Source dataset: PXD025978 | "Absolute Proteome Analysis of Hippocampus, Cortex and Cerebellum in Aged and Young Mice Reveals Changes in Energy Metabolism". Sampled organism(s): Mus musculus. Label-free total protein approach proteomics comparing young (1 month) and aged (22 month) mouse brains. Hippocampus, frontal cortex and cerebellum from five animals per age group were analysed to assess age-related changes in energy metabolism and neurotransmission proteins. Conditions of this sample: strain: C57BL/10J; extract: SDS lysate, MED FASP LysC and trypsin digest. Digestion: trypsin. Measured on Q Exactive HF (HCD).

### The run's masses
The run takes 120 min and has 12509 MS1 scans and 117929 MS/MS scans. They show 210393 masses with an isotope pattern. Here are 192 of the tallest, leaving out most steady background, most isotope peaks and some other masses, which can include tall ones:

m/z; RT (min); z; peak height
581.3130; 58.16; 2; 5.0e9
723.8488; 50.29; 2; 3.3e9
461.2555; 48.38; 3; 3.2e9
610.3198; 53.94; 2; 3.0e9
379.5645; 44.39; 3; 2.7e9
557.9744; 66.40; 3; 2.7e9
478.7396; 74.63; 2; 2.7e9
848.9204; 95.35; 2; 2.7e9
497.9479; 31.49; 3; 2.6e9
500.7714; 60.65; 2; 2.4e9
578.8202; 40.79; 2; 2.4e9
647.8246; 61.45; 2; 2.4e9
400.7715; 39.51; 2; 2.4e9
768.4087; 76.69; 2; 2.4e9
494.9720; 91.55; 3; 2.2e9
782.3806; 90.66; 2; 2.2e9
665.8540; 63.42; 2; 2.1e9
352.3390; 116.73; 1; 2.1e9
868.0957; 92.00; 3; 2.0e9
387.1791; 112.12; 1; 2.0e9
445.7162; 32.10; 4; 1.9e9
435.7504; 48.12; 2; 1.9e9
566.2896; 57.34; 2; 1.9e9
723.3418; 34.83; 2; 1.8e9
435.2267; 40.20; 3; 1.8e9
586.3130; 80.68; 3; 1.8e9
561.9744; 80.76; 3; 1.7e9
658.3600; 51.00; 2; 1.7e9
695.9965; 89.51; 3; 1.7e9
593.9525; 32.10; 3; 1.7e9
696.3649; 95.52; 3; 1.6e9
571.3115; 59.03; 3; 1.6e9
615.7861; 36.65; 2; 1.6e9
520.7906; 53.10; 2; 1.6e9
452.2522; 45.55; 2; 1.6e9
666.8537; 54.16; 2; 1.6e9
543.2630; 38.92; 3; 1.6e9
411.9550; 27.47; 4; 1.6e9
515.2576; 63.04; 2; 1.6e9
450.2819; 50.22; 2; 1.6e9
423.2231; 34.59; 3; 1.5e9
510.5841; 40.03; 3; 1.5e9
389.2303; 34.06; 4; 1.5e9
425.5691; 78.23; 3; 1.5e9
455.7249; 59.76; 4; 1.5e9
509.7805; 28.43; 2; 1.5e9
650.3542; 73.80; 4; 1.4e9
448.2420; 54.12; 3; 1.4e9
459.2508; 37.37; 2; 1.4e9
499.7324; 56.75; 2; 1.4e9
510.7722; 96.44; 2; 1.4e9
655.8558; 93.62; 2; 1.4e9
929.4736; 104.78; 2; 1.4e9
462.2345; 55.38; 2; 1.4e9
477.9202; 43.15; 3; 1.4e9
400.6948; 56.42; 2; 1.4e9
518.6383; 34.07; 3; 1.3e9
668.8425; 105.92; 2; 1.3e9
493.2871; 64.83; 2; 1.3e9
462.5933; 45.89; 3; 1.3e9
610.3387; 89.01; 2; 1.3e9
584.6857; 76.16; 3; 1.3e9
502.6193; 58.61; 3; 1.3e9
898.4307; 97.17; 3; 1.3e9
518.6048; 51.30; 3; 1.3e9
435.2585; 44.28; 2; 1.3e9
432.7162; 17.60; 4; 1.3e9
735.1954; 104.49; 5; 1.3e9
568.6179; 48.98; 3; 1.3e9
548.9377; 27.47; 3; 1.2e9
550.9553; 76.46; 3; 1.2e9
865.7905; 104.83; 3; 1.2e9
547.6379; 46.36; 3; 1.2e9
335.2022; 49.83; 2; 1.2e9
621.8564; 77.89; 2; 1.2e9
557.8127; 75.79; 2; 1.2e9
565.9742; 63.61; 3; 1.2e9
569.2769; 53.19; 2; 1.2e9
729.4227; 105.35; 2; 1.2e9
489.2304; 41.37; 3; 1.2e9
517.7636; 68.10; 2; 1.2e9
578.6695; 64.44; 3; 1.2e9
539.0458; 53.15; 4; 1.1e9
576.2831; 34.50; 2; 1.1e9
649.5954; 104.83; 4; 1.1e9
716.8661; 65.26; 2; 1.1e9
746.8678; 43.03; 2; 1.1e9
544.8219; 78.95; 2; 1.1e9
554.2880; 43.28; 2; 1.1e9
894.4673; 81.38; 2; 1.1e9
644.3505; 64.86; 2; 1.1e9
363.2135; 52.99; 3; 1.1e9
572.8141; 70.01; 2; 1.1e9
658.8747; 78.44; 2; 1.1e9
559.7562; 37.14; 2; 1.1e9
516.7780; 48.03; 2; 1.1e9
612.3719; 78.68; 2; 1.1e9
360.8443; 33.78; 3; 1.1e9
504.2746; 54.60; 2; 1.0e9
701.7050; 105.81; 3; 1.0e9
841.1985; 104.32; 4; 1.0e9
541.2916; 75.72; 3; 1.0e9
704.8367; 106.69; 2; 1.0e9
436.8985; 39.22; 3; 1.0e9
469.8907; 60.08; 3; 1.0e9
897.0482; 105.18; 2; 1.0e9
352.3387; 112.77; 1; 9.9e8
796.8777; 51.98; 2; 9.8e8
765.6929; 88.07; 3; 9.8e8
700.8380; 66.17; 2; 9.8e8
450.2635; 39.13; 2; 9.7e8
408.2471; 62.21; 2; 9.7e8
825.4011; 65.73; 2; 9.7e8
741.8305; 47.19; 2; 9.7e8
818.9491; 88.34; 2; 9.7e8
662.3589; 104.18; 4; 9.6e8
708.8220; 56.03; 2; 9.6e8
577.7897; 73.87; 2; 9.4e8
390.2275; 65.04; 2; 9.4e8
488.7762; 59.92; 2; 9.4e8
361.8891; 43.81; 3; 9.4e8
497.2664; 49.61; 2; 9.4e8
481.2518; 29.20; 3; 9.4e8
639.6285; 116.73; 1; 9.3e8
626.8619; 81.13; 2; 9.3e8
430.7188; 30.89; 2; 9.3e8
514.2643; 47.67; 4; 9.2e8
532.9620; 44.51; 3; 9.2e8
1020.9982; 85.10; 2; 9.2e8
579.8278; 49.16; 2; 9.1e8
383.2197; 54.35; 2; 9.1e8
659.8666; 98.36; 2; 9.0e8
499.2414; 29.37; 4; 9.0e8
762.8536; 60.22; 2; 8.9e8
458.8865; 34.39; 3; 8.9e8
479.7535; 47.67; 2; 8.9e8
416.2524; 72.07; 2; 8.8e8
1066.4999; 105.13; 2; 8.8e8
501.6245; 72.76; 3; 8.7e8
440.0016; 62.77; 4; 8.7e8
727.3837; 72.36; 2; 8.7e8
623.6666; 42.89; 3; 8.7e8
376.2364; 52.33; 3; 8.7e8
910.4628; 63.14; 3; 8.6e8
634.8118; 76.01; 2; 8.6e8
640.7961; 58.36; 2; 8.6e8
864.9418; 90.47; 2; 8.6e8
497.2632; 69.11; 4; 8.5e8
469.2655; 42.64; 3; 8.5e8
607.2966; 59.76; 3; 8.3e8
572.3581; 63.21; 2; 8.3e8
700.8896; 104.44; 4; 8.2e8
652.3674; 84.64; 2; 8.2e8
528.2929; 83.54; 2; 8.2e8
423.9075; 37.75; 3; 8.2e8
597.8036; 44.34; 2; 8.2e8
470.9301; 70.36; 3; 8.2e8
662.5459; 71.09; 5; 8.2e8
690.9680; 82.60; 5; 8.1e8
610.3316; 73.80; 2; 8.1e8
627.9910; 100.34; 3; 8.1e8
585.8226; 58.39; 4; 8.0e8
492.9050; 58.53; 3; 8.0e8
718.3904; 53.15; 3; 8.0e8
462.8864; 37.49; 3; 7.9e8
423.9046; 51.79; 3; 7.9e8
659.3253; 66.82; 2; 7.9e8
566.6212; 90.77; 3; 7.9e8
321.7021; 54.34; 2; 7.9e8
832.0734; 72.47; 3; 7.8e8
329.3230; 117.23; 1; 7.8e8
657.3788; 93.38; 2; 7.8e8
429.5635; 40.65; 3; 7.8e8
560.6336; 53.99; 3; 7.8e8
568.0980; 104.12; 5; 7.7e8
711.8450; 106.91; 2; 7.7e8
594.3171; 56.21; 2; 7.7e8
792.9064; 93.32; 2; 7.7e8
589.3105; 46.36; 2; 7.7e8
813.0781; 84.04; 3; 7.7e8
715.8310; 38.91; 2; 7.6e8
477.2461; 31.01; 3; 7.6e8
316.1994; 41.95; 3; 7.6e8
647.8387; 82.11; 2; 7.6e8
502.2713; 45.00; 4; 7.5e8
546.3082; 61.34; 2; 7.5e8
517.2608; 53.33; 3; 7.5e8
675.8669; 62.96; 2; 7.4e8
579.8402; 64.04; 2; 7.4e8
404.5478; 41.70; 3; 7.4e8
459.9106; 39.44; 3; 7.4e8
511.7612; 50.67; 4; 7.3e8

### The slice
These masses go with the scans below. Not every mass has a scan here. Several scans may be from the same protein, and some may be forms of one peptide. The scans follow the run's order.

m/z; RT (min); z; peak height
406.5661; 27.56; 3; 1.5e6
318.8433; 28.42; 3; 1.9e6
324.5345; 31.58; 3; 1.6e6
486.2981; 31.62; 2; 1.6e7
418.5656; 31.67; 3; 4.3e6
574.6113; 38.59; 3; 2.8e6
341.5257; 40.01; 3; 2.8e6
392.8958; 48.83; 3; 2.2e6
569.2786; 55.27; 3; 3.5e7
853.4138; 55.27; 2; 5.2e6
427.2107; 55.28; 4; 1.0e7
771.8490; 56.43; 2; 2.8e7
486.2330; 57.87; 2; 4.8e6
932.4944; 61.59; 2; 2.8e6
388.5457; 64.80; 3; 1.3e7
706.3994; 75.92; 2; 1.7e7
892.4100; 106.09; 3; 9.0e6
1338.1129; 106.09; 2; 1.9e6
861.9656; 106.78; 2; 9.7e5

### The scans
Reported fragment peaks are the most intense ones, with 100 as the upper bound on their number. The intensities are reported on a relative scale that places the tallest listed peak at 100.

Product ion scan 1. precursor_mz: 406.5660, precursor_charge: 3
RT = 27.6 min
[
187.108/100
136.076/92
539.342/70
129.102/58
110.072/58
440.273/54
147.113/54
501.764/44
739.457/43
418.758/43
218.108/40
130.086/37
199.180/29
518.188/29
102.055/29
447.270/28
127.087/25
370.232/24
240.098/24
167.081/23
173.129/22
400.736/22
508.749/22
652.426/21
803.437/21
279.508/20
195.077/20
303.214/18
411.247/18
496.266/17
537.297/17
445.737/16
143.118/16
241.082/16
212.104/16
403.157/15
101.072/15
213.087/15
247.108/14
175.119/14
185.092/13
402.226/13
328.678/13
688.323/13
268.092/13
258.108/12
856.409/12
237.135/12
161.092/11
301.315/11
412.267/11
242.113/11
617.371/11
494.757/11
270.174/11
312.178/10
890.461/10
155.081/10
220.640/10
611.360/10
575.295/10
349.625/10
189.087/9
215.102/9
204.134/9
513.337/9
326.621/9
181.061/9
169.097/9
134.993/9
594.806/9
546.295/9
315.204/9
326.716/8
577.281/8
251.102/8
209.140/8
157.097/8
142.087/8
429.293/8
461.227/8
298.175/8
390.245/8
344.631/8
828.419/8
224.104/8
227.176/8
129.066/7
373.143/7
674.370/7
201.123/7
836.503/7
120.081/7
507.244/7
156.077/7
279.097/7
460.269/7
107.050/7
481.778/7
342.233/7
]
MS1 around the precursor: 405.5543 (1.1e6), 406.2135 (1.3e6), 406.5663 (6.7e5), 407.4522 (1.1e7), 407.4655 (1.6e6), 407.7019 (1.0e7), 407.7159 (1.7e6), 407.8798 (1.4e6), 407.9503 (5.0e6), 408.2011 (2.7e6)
Interpretation: ILTSGENLSRK
Confidence in the match: 90%
Runners-up: none in contention
Source protein: Glutathione S-transferase LANCL1 (Lancl1, O89112)
Identified fragments: y1-H2O at 129.102, y1 at 147.113, y1-NH3 at 130.086, a2 at 199.180, imm. E at 102.055, y7 at 803.437, y2 at 303.214, y9++ at 496.266, y8++ at 445.737, y7++ at 402.226, y5 at 617.371, y8 at 890.461, y3 at 390.245, b2 at 227.176

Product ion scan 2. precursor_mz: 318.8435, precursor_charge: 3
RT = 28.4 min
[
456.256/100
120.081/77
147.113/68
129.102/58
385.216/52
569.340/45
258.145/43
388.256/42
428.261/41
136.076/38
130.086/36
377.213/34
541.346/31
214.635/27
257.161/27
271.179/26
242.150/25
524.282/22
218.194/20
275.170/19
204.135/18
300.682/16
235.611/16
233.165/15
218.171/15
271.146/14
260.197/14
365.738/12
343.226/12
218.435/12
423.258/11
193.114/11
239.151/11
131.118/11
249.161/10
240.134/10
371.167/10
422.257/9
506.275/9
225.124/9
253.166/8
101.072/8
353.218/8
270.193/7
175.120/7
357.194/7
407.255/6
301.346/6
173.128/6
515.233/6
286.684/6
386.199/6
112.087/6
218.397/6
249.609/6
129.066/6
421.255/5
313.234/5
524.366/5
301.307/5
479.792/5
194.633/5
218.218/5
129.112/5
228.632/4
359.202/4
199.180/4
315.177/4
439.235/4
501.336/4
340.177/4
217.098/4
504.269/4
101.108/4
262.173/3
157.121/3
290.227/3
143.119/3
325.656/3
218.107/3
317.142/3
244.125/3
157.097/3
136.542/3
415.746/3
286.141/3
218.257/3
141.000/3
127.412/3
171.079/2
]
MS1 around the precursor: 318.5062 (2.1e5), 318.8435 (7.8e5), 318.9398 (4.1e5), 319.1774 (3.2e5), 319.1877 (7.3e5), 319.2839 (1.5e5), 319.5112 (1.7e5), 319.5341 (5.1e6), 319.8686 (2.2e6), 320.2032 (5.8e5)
Interpretation: unassigned
Several fragments fit a peptide of similar m/z: IRDALIQK, charge 3, m/z 319.53; its peaks: y1 at 147.113, b2 at 270.193, y2 at 275.170, b3 at 385.216, y3 at 388.256, b4 at 456.256, y4 at 501.336, b5 at 569.340

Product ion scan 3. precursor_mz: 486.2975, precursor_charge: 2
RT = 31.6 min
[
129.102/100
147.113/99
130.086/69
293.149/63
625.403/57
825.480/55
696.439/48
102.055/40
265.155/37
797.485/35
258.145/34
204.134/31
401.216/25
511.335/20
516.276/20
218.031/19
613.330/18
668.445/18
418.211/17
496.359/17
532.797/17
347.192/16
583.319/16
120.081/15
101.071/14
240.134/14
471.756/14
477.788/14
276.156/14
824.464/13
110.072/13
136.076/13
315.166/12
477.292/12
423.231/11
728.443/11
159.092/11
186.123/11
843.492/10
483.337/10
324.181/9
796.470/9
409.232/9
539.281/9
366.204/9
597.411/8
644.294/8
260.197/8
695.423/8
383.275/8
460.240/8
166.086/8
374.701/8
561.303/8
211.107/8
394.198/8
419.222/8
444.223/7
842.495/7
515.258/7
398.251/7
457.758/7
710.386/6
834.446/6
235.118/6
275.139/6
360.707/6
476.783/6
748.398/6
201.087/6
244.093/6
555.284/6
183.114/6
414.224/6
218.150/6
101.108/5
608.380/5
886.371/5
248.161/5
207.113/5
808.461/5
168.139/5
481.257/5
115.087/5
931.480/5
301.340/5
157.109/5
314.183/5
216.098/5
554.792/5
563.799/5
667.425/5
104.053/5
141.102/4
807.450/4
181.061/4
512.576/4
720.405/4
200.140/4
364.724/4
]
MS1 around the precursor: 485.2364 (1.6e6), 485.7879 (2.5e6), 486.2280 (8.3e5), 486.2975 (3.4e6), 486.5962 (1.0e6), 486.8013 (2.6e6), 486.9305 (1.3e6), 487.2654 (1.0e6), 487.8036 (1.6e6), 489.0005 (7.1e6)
Interpretation: RIILEAEK
Confidence in the match: 99%
Runners-up: none in contention
Source protein: GTP-binding protein Rheb (Rheb, Q921J2)
Identified fragments: y1-H2O at 129.102, y1 at 147.113, y1-NH3 at 130.086, b5 at 625.403, b7 at 825.480, b6 at 696.439, imm. E at 102.055, a7 at 797.485, y2-H2O at 258.145, a6 at 668.445, b4 at 496.359, y3 at 347.192, precursor-NH3++ at 477.788, y2 at 276.156, precursor-H2O++ at 477.292, a5 at 597.411, b3 at 383.275, imm. K at 101.108, b5-NH3 at 608.380, b7-NH3 at 808.461

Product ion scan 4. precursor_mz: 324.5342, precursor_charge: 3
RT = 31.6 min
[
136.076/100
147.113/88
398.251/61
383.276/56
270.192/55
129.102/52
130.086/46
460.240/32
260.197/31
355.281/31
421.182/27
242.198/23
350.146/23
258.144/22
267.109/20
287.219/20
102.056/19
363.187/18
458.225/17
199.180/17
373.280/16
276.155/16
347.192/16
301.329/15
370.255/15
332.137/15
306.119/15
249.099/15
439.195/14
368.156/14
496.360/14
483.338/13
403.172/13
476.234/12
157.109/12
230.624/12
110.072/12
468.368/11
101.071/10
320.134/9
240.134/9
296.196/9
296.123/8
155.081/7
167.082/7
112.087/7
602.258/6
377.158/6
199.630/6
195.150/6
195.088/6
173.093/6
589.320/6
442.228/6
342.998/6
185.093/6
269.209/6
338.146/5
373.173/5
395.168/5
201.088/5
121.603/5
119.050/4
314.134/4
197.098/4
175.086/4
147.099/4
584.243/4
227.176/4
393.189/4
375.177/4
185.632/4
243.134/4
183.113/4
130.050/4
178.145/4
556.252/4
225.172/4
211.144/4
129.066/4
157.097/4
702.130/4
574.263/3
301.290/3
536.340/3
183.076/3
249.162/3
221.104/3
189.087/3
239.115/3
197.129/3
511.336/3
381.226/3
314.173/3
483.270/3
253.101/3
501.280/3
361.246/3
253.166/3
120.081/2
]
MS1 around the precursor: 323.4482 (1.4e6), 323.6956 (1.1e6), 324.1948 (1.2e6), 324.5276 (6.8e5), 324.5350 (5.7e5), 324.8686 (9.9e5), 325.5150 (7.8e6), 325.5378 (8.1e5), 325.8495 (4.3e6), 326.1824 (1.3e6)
Same neutral mass as scan 3, in a different charge state and at about the same time. Shared peaks include scan 3's b3, b4, y1, y2 and y3.
Interpretation: RIILEAEK
Confidence in the match: 99%
Runners-up: none in contention
Source protein: GTP-binding protein Rheb (Rheb, Q921J2)
Identified fragments: y1 at 147.113, b3 at 383.276, b2 at 270.192, y1-H2O at 129.102, y1-NH3 at 130.086, a3 at 355.281, a2 at 242.198, y2-H2O at 258.144, imm. E at 102.056, y4-H2O at 458.225, y2 at 276.155, y3 at 347.192, b4 at 496.360, y4 at 476.234, a4 at 468.368, imm. R-NH3 at 112.087, y5 at 589.320, int. LEA at 314.173, b2-NH3 at 253.166
Likely also present: EHTAYLIK, charge 3, m/z 325.52; its peaks: y2 at 260.197, b2 at 267.109, b3 at 368.156, y3 at 373.280, b4 at 439.195, y4 at 536.340, b5 at 602.258

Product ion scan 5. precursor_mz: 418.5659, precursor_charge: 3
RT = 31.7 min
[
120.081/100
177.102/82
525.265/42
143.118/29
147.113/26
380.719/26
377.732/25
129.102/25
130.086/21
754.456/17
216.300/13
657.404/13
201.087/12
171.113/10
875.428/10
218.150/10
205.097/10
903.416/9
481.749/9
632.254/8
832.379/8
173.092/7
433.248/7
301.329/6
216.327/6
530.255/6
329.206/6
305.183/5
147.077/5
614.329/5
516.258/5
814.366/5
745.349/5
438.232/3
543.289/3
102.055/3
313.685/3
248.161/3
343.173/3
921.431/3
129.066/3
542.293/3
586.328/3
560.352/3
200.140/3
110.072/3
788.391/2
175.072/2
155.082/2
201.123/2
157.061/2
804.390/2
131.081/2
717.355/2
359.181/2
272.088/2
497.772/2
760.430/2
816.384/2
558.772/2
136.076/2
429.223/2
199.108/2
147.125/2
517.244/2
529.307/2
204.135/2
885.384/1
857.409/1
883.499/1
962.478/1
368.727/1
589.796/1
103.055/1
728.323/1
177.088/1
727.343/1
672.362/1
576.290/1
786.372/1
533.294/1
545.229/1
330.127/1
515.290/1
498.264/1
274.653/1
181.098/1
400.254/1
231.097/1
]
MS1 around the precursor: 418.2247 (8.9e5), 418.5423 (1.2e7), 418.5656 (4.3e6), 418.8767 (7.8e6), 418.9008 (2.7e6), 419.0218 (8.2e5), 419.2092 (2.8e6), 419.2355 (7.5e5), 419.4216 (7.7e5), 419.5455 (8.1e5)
Interpretation: AVAEEPPGLRSK
Confidence in the match: 99%
Runners-up: none in contention
Source protein: ATP-binding cassette sub-family F member 1 (Abcf1, Q6P542)
Identified fragments: a2 at 143.118, y1 at 147.113, y7++ at 377.732, y1-H2O at 129.102, y1-NH3 at 130.086, y7 at 754.456, y6 at 657.404, b2 at 171.113, y8-H2O++ at 433.248, y6++ at 329.206, imm. E at 102.055, y10++ at 542.293, y5 at 560.352, y9-H2O++ at 497.772, y8 at 883.499, y7-H2O++ at 368.727, int. AEE at 330.127, y9-NH3++ at 498.264

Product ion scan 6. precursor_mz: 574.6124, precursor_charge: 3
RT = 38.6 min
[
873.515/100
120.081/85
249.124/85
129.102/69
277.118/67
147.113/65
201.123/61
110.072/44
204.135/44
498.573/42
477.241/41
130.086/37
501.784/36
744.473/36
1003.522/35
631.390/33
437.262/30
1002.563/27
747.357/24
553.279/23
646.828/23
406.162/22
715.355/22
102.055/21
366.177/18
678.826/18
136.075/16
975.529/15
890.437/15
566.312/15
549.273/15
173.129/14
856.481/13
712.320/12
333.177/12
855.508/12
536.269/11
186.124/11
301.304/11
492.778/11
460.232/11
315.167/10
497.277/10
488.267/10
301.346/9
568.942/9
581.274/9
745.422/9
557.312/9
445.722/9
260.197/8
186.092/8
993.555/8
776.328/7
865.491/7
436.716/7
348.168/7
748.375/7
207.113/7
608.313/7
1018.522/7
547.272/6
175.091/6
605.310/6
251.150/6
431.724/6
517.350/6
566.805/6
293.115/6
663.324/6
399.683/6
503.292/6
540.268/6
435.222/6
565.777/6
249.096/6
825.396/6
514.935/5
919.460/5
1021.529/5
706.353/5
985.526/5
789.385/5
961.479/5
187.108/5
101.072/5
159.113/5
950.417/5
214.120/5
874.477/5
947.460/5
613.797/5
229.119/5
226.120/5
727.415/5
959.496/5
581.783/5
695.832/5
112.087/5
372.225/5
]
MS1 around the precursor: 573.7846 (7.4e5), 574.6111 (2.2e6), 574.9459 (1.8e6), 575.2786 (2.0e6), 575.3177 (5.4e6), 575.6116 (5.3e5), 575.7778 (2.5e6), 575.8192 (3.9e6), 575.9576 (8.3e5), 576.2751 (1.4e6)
Interpretation: DLHM[Oxidation]ERVISYEEGK
Confidence in the match: 99%
Runners-up: none in contention
Source protein: GTP-binding protein Rheb (Rheb, Q921J2)
Identified fragments: y1-H2O at 129.102, y1 at 147.113, a2 at 201.123, imm. H at 110.072, y2 at 204.135, y12+++ at 498.573, y1-NH3 at 130.086, y12++ at 747.357, precursor-CH4SO+++ at 553.279, y11-CH4SO++ at 646.828, y12-CH4SO++ at 715.355, imm. E at 102.055, b3 at 366.177, y11++ at 678.826, imm. Y at 136.075, b9++ at 549.273, y6 at 712.320, y3 at 333.177, y13+++ at 536.269, y2-H2O at 186.124, y3-H2O at 315.167, b3-H2O at 348.168, y10++ at 605.310, b6++ at 399.683, b9-H2O++ at 540.268, y7 at 825.396, y2-NH3 at 187.108, b2 at 229.119, imm. R-NH3 at 112.087
Likely also present: FEELNRTLK, charge 2, m/z 575.32; its peaks: y2 at 260.197, b2 at 277.118, b3 at 406.162, y4 at 517.350, y5 at 631.390, y6 at 744.473, b6 at 789.385, y7 at 873.515, b7 at 890.437, y8 at 1002.563, b8 at 1003.522

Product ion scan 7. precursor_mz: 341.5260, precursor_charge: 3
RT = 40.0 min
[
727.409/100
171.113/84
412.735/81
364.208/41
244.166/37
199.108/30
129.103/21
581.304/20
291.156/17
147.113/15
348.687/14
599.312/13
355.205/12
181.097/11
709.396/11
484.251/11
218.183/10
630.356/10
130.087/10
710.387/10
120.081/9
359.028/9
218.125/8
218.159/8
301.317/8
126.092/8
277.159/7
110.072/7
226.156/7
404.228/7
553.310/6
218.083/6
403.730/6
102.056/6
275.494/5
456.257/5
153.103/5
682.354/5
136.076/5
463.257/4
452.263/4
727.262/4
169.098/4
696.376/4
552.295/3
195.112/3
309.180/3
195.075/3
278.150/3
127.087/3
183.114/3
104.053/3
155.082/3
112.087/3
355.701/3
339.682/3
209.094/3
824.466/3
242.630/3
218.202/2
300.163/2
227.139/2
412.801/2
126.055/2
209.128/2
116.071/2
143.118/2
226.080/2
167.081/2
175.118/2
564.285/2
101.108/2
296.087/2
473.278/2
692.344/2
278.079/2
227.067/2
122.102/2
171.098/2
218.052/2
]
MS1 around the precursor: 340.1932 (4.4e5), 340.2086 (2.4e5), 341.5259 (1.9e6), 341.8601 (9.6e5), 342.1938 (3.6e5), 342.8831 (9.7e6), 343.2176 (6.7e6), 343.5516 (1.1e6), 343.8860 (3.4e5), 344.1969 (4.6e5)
Interpretation: TPPGINQAPK
Confidence in the match: 85%
Runners-up: other (prob. 15%)
Source protein: Mitotic interactor and substrate of PLK1 (Misp, Q9D279)
Identified fragments: y7 at 727.409, a2 at 171.113, y8++ at 412.735, y7++ at 364.208, y2 at 244.166, b2 at 199.108, y1-H2O at 129.103, int. PGINQA at 581.304, y1 at 147.113, b2-H2O at 181.097, y1-NH3 at 130.087, y7-NH3 at 710.387, y2-H2O at 226.156, y8+++ at 275.494, int. AP at 169.098, int. PP at 195.112, b3-H2O at 278.150, int. PG-CO at 127.087, int. PG at 155.082, y8 at 824.466, y2-NH3 at 227.139, imm. K at 101.108

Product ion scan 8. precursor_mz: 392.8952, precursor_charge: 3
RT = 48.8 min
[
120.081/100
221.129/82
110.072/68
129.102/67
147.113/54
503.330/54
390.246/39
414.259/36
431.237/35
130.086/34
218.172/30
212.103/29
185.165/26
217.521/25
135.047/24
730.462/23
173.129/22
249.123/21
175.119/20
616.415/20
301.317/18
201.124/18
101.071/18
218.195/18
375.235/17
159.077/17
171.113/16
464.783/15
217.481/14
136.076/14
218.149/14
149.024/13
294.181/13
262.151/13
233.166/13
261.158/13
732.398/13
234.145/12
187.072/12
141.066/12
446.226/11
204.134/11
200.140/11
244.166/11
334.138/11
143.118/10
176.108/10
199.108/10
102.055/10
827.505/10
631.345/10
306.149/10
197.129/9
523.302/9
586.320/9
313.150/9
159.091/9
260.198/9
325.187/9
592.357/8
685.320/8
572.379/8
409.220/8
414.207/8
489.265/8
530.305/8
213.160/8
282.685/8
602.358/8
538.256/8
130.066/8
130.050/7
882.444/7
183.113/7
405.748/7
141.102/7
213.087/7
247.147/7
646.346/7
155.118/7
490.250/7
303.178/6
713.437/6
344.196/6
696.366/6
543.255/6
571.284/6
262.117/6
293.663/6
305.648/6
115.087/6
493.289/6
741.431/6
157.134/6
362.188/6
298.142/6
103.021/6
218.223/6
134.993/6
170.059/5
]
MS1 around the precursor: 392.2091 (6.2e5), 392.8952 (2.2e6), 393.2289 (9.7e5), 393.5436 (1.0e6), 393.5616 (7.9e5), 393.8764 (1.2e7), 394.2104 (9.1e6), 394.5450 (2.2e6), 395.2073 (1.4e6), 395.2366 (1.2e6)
Interpretation: TFTPNIISRK
Confidence in the match: 99%
Runners-up: none in contention
Source protein: DNA-directed RNA polymerase III subunit RPC4 (Polr3d, Q91WD1)
Identified fragments: imm. F at 120.081, a2 at 221.129, y1-H2O at 129.102, y1 at 147.113, y4 at 503.330, y3 at 390.246, y7++ at 414.259, y1-NH3 at 130.086, y6 at 730.462, b2 at 249.123, y5 at 616.415, y8++ at 464.783, y7 at 827.505, int. TPN at 313.150, int. PNI at 325.187, y7-NH3++ at 405.748, y6-NH3 at 713.437, b5-H2O at 543.255

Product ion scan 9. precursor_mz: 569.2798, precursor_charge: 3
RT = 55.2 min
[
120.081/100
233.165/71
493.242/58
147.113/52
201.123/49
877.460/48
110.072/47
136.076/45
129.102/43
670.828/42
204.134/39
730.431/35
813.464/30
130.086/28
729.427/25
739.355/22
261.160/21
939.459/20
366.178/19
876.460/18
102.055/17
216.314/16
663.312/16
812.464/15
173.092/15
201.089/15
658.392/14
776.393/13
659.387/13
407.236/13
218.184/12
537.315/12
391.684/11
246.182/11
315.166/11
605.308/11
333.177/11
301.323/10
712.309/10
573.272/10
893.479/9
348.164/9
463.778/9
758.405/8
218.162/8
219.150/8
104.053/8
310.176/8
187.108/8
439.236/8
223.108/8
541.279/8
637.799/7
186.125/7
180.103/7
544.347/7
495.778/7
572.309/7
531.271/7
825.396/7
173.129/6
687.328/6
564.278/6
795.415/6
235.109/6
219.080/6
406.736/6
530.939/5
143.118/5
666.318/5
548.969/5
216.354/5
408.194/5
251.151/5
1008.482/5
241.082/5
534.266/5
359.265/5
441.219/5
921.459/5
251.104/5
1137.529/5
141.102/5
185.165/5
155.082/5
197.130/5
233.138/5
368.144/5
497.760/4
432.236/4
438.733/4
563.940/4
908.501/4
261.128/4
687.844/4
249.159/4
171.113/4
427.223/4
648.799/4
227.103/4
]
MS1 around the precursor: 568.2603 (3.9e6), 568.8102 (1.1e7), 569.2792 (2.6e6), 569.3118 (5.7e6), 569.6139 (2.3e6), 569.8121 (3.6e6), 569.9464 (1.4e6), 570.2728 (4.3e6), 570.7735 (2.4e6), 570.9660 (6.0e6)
Compared with scan 6, the neutral mass is about 16.00 Da lighter. Shared peaks include scan 6's b3, y1, y2, y3, y6, y7 and y10++. Moved by the same mass, divided by the ion's charge: scan 6's b6++ to 391.684, b9++ to 541.279, y11++ to 670.828, y12++ to 739.355, y12+++ to 493.242.
Interpretation: DLHMERVISYEEGK
Confidence in the match: 99%
Runners-up: none in contention
Source protein: GTP-binding protein Rheb (Rheb, Q921J2)
Identified fragments: y12+++ at 493.242, y1 at 147.113, a2 at 201.123, imm. H at 110.072, imm. Y at 136.076, y1-H2O at 129.102, y11++ at 670.828, y2 at 204.134, y1-NH3 at 130.086, y12++ at 739.355, b3 at 366.178, imm. E at 102.055, b6++ at 391.684, y3-H2O at 315.166, y10++ at 605.308, y3 at 333.177, y6 at 712.309, b3-H2O at 348.164, imm. M at 104.053, y2-NH3 at 187.108, b9++ at 541.279, y2-H2O at 186.125, y13+++ iso1 at 531.271, y7 at 825.396, b11++ at 687.328, y13+++ at 530.939, b7++ at 441.219, b8++ at 497.760

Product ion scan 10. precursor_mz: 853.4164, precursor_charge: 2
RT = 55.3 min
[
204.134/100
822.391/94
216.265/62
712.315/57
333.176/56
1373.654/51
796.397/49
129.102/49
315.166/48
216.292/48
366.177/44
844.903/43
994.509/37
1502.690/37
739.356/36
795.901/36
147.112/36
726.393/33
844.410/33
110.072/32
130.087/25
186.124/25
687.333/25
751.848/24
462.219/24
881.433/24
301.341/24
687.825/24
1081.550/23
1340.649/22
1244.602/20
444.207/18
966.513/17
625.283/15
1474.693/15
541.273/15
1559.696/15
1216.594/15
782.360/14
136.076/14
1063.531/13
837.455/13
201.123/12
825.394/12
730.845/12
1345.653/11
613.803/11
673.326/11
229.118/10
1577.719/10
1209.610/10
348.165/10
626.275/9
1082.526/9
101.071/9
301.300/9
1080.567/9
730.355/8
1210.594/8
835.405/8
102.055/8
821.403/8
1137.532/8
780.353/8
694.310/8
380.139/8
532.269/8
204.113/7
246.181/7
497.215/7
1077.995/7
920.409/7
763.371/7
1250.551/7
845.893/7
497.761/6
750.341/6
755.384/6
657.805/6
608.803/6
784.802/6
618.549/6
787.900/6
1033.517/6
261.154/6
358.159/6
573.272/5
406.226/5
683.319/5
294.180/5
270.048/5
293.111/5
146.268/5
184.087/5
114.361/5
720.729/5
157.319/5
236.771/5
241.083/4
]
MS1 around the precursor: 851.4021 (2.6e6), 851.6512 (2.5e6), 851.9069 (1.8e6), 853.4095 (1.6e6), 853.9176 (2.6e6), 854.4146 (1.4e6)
Same neutral mass as scan 9, in a different charge state and at about the same time. The peaks in common include that scan's b9++, b11++, y1, y2, y3, y6, y7 and y12++.
Interpretation: DLHMERVISYEEGK
Confidence in the match: 99%
Runners-up: none in contention
Source protein: GTP-binding protein Rheb (Rheb, Q921J2)
Identified fragments: y2 at 204.134, y6 at 712.315, y3 at 333.176, b11 at 1373.654, y13++ iso1 at 796.397, y1-H2O at 129.102, y3-H2O at 315.166, b3 at 366.177, precursor-NH3++ at 844.903, b8 at 994.509, b12 at 1502.690, y12++ at 739.356, y13++ at 795.901, y1 at 147.112, precursor-H2O++ at 844.410, imm. H at 110.072, y1-NH3 at 130.087, y2-H2O at 186.124, b11++ at 687.333, b12++ at 751.848, y4 at 462.219, b7 at 881.433, b9 at 1081.550, y11 at 1340.649, b10 at 1244.602, y4-H2O at 444.207, a8 at 966.513, y5 at 625.283, a12 at 1474.693, b9++ at 541.273, b13 at 1559.696, b6 at 782.360, imm. Y at 136.076, b9-H2O at 1063.531, a2 at 201.123, y7 at 825.394, y12-NH3++ at 730.845, a11 at 1345.653, b10-H2O++ at 613.803, b2 at 229.118, y10 at 1209.610, b3-H2O at 348.165, y9 at 1080.567, y12-H2O++ at 730.355, imm. E at 102.055, b13++ at 780.353, y6-H2O at 694.310, b9-H2O++ at 532.269, b4 at 497.215, b8++ at 497.761, int. YE at 293.111

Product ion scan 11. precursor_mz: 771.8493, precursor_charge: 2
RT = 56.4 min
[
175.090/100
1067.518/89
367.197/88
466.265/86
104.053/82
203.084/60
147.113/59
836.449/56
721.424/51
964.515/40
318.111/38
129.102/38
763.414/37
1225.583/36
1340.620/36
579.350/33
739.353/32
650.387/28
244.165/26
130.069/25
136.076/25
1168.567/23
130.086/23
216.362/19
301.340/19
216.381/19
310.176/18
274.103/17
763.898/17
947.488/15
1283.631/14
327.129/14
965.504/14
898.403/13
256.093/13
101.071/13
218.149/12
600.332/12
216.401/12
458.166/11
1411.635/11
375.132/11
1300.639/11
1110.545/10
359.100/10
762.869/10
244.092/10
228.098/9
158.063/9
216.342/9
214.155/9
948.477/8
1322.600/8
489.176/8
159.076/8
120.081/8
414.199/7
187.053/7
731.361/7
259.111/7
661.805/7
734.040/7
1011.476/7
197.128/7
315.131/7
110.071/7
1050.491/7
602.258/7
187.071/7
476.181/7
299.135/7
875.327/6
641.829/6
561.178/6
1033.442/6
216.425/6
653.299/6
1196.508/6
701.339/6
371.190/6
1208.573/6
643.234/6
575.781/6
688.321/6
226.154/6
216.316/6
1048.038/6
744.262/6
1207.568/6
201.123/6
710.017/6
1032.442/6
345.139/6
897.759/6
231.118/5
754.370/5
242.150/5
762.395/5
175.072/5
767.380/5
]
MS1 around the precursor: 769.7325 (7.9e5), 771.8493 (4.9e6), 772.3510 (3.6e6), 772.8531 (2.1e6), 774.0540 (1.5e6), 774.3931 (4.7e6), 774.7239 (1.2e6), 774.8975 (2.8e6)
Interpretation: MADGTCQDAAIVGYK
Confidence in the match: 99%
Runners-up: none in contention
Source protein: Profilin-1 (Pfn1, P62962)
Identified fragments: a2 at 175.090, y10 at 1067.518, y3 at 367.197, y4 at 466.265, imm. M at 104.053, b2 at 203.084, y1 at 147.113, y8 at 836.449, y7 at 721.424, y9 at 964.515, b3 at 318.111, y1-H2O at 129.102, y12 at 1225.583, y13 at 1340.620, y5 at 579.350, y6 at 650.387, imm. Y at 136.076, y11 at 1168.567, y1-NH3 at 130.086, y2 at 310.176, int. DGT at 274.103, y9-NH3 at 947.488, int. DGT-H2O at 256.093, imm. Q at 101.071, b5-H2O at 458.166, b4 at 375.132, int. QD at 244.092, y13-H2O at 1322.600, int. GT at 159.076, y13-H2O++ at 661.805, int. QDA at 315.131, y10-NH3 at 1050.491, int. AD at 187.071, b5 at 476.181, b6-H2O at 561.178, int. DAAI at 371.190, y12-H2O iso1 at 1208.573, y11-H2O++ at 575.781, y12-H2O at 1207.568, int. ADGT at 345.139

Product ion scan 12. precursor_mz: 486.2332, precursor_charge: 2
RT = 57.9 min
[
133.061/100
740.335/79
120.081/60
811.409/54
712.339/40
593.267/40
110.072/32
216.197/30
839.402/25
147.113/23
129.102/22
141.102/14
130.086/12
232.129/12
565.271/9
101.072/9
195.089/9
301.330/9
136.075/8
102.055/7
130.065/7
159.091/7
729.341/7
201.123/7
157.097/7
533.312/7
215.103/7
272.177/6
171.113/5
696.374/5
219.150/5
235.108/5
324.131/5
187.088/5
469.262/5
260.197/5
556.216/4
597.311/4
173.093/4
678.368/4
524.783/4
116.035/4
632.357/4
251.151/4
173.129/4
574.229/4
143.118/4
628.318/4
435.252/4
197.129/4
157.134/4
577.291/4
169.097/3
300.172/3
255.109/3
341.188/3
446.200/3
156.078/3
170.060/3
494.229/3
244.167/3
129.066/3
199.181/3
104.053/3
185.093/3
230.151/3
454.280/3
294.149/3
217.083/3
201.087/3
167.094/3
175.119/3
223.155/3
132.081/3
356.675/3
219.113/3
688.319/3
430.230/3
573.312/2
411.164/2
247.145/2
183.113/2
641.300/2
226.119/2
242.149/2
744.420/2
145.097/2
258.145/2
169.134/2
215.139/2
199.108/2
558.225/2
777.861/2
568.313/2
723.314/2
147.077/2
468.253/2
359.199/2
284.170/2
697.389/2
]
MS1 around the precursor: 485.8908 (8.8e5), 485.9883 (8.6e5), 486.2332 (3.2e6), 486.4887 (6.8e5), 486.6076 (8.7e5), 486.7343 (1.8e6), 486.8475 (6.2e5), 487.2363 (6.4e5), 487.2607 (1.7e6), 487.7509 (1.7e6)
Interpretation: DRSSFFVN
Confidence in the match: 90%
Runners-up: none in contention
Source protein: Profilin-1 (Pfn1, P62962)
Identified fragments: y1 at 133.061, b6 at 740.335, imm. F at 120.081, a7 at 811.409, a6 at 712.339, b5 at 593.267, b7 at 839.402, y2 at 232.129, a5 at 565.271, y2-NH3 at 215.103, y1-NH3 at 116.035, b2-NH3 at 255.109, b4 at 446.200, b6-NH3 at 723.314

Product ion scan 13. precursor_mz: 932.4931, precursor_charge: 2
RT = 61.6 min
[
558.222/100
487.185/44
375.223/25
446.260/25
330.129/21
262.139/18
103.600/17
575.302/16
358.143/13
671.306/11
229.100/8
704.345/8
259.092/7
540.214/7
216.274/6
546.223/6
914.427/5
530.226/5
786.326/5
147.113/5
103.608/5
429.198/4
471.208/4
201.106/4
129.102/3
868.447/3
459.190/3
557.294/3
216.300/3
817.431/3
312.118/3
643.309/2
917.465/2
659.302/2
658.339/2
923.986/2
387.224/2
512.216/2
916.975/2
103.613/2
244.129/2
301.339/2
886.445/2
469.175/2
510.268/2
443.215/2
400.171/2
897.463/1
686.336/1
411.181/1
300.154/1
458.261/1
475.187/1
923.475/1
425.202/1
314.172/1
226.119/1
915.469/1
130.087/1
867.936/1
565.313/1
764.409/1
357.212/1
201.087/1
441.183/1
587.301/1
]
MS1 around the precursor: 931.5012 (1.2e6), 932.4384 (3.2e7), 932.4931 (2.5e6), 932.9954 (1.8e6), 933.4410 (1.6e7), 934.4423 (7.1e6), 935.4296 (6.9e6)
Interpretation: no peptide assigned

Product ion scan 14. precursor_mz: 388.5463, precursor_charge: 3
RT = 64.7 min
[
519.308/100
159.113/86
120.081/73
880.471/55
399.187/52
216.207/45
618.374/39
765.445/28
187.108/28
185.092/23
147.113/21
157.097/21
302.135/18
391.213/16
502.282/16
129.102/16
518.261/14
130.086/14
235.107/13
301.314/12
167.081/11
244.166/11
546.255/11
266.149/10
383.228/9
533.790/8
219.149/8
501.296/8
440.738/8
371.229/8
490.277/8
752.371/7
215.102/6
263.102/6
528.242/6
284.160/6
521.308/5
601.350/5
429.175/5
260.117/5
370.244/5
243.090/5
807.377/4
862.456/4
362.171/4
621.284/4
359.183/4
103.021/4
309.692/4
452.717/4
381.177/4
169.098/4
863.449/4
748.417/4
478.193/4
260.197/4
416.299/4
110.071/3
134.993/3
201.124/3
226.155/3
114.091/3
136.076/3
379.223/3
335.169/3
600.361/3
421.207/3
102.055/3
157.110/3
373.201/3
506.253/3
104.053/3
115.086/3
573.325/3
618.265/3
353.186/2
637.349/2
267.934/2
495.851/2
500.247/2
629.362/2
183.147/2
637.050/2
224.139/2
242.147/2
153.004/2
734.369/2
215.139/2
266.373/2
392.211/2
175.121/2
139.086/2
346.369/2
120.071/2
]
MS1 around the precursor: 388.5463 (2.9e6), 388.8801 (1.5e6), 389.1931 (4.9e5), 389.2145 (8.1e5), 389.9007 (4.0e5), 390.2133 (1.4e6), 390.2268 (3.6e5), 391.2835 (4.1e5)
Interpretation: PSVDFVCRLK
Confidence in the match: 99%
Runners-up: none in contention
Source protein: Glutathione S-transferase LANCL1 (Lancl1, O89112)
Identified fragments: y4 at 519.308, int. SV-CO at 159.113, imm. F at 120.081, y7 at 880.471, b4 at 399.187, y5 at 618.374, y6 at 765.445, int. SV at 187.108, b2 at 185.092, y1 at 147.113, a2 at 157.097, int. SVD at 302.135, y4-NH3 at 502.282, y1-H2O at 129.102, a5 at 518.261, y1-NH3 at 130.086, int. DF-CO at 235.107, b2-H2O at 167.081, b5 at 546.255, b3-H2O at 266.149, y6++ at 383.228, y9++ at 533.790, y4-H2O at 501.296, y7++ at 440.738, y8++ at 490.277, int. VD at 215.102, int. DF at 263.102, b5-H2O at 528.242, b3 at 284.160, y5-NH3 at 601.350, int. CR at 260.117, y7-H2O at 862.456, int. VDF at 362.171, int. VCR at 359.183, y5++ at 309.692, b8++ at 452.717, b4-H2O at 381.177, int. SV-H2O at 169.098, y7-NH3 at 863.449, y6-NH3 at 748.417, y2 at 260.197, y3 at 416.299, int. CRL at 373.201, int. FVCR at 506.253

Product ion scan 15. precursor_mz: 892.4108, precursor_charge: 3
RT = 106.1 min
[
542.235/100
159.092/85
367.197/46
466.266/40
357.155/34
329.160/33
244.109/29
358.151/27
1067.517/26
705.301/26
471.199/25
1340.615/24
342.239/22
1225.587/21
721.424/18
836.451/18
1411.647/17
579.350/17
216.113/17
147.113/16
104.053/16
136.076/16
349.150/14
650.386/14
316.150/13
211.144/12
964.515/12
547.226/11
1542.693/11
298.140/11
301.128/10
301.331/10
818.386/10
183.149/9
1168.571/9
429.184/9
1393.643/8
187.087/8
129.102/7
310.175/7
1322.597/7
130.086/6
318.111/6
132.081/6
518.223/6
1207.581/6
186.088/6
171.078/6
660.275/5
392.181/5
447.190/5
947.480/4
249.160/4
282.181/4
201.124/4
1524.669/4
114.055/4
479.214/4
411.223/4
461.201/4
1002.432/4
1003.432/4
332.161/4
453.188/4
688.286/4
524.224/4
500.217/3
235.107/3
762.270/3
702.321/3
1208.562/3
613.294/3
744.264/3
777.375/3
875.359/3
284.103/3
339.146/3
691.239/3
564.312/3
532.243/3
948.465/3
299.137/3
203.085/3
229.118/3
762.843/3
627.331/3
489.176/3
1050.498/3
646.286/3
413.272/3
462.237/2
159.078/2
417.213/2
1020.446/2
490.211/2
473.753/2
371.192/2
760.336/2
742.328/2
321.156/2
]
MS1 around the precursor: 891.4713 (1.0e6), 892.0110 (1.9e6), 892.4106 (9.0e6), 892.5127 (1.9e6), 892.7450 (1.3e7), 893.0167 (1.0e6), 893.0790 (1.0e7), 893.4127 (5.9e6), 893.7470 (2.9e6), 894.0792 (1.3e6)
Compared with scan 11, this peptide measures about 1132.53 Da heavier. Recurring here: that scan's y6, y7, y8, y9, y10, y11, y12 and y13.
Interpretation: [Acetyl]-AGWNAYIDSLMADGTCQDAAIVGYK
Confidence in the match: 99%
Runners-up: none in contention
Source protein: Profilin-1 (Pfn1, P62962)
Identified fragments: b5 at 542.235, imm. W at 159.092, y3 at 367.197, y4 at 466.266, b3 at 357.155, a3 at 329.160, int. GW at 244.109, int. GWN at 358.151, y10 at 1067.517, b6 at 705.301, b4 at 471.199, y13 at 1340.615, y12 at 1225.587, y7 at 721.424, y8 at 836.451, y14 at 1411.647, y5 at 579.350, int. GW-CO at 216.113, y1 at 147.113, imm. M at 104.053, imm. Y at 136.076, int. NAY at 349.150, y6 at 650.386, int. IDS at 316.150, y9 at 964.515, y15 at 1542.693, int. IDS-H2O at 298.140, int. WN at 301.128, b7 at 818.386, y11 at 1168.571, int. GWNA at 429.184, y14-H2O at 1393.643, y1-H2O at 129.102, y2 at 310.175, y13-H2O at 1322.597, y1-NH3 at 130.086, int. MAD at 318.111, y12-H2O at 1207.581, int. NA at 186.088, b2 at 171.078, int. YID at 392.181, int. DSLM at 447.190, y9-NH3 at 947.480, int. SL at 201.124, y15-H2O at 1524.669, b1 at 114.055, int. YIDS at 479.214, b9-H2O at 1002.432, b9-H2O iso1 at 1003.432, int. SLM at 332.161, b4-H2O at 453.188, b5-H2O at 524.224, int. AY at 235.107, y12-NH3 at 1208.562, y12++ at 613.294, b3-H2O at 339.146, int. MA at 203.085, int. ID at 229.118, y15-H2O++ at 762.843, y10-NH3 at 1050.498, int. NAYI at 462.237, int. GT at 159.078, b9 at 1020.446, y9-H2O++ at 473.753, int. DAAI at 371.192

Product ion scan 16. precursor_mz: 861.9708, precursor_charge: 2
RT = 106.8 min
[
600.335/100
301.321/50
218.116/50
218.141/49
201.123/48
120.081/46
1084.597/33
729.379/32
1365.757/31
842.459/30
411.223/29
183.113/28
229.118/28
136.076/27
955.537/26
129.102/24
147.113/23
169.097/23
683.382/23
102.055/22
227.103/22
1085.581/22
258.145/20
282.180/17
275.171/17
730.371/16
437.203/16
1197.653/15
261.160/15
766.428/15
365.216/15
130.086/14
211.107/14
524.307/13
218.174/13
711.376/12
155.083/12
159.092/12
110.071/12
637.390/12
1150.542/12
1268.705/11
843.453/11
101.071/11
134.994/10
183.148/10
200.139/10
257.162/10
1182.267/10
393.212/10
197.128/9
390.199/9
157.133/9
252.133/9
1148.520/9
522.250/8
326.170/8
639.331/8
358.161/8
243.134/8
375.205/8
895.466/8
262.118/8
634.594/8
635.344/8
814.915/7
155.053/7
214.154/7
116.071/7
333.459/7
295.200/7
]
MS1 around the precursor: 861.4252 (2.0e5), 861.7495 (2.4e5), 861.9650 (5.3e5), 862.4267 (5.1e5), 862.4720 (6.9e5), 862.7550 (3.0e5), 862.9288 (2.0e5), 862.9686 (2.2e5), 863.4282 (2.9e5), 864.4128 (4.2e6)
Interpretation: unassigned

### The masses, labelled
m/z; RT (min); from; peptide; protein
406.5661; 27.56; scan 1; ILTSGENLSRK; Lancl1
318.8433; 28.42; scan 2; not assigned; -
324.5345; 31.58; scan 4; RIILEAEK; Rheb
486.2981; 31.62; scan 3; RIILEAEK; Rheb
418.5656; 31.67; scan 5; AVAEEPPGLRSK; Abcf1
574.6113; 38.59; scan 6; DLHM[Oxidation]ERVISYEEGK; Rheb
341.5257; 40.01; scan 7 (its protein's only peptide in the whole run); TPPGINQAPK; Misp (rests on one peptide)
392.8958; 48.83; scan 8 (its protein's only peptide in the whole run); TFTPNIISRK; Polr3d (rests on one peptide)
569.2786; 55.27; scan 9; DLHMERVISYEEGK; Rheb
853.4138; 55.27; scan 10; DLHMERVISYEEGK; Rheb
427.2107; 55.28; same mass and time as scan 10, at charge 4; DLHMERVISYEEGK; Rheb
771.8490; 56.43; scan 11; MADGTCQDAAIVGYK; Pfn1
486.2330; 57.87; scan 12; DRSSFFVN; Pfn1
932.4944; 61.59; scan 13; not assigned; -
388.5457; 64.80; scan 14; PSVDFVCRLK; Lancl1
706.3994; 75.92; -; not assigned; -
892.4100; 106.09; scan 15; [Acetyl]-AGWNAYIDSLMADGTCQDAAIVGYK; Pfn1
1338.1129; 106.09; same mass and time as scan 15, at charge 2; [Acetyl]-AGWNAYIDSLMADGTCQDAAIVGYK; Pfn1
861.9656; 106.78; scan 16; not assigned; -

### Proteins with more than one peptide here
- Scans 1 and 14: 2 peptides of Glutathione S-transferase LANCL1 (Lancl1, O89112). These scans cover residues 186-196 and 246-255 of its 399 residues.
- Scans 3, 4, 6, 9 and 10: 2 peptides of GTP-binding protein Rheb (Rheb, Q921J2). These scans cover residues 122-135 and 162-169 of its 184 residues.
- Scans 11, 12 and 15: 3 peptides of Profilin-1 (Pfn1, P62962). These scans cover residues 2-26 and 55-62 of its 140 residues.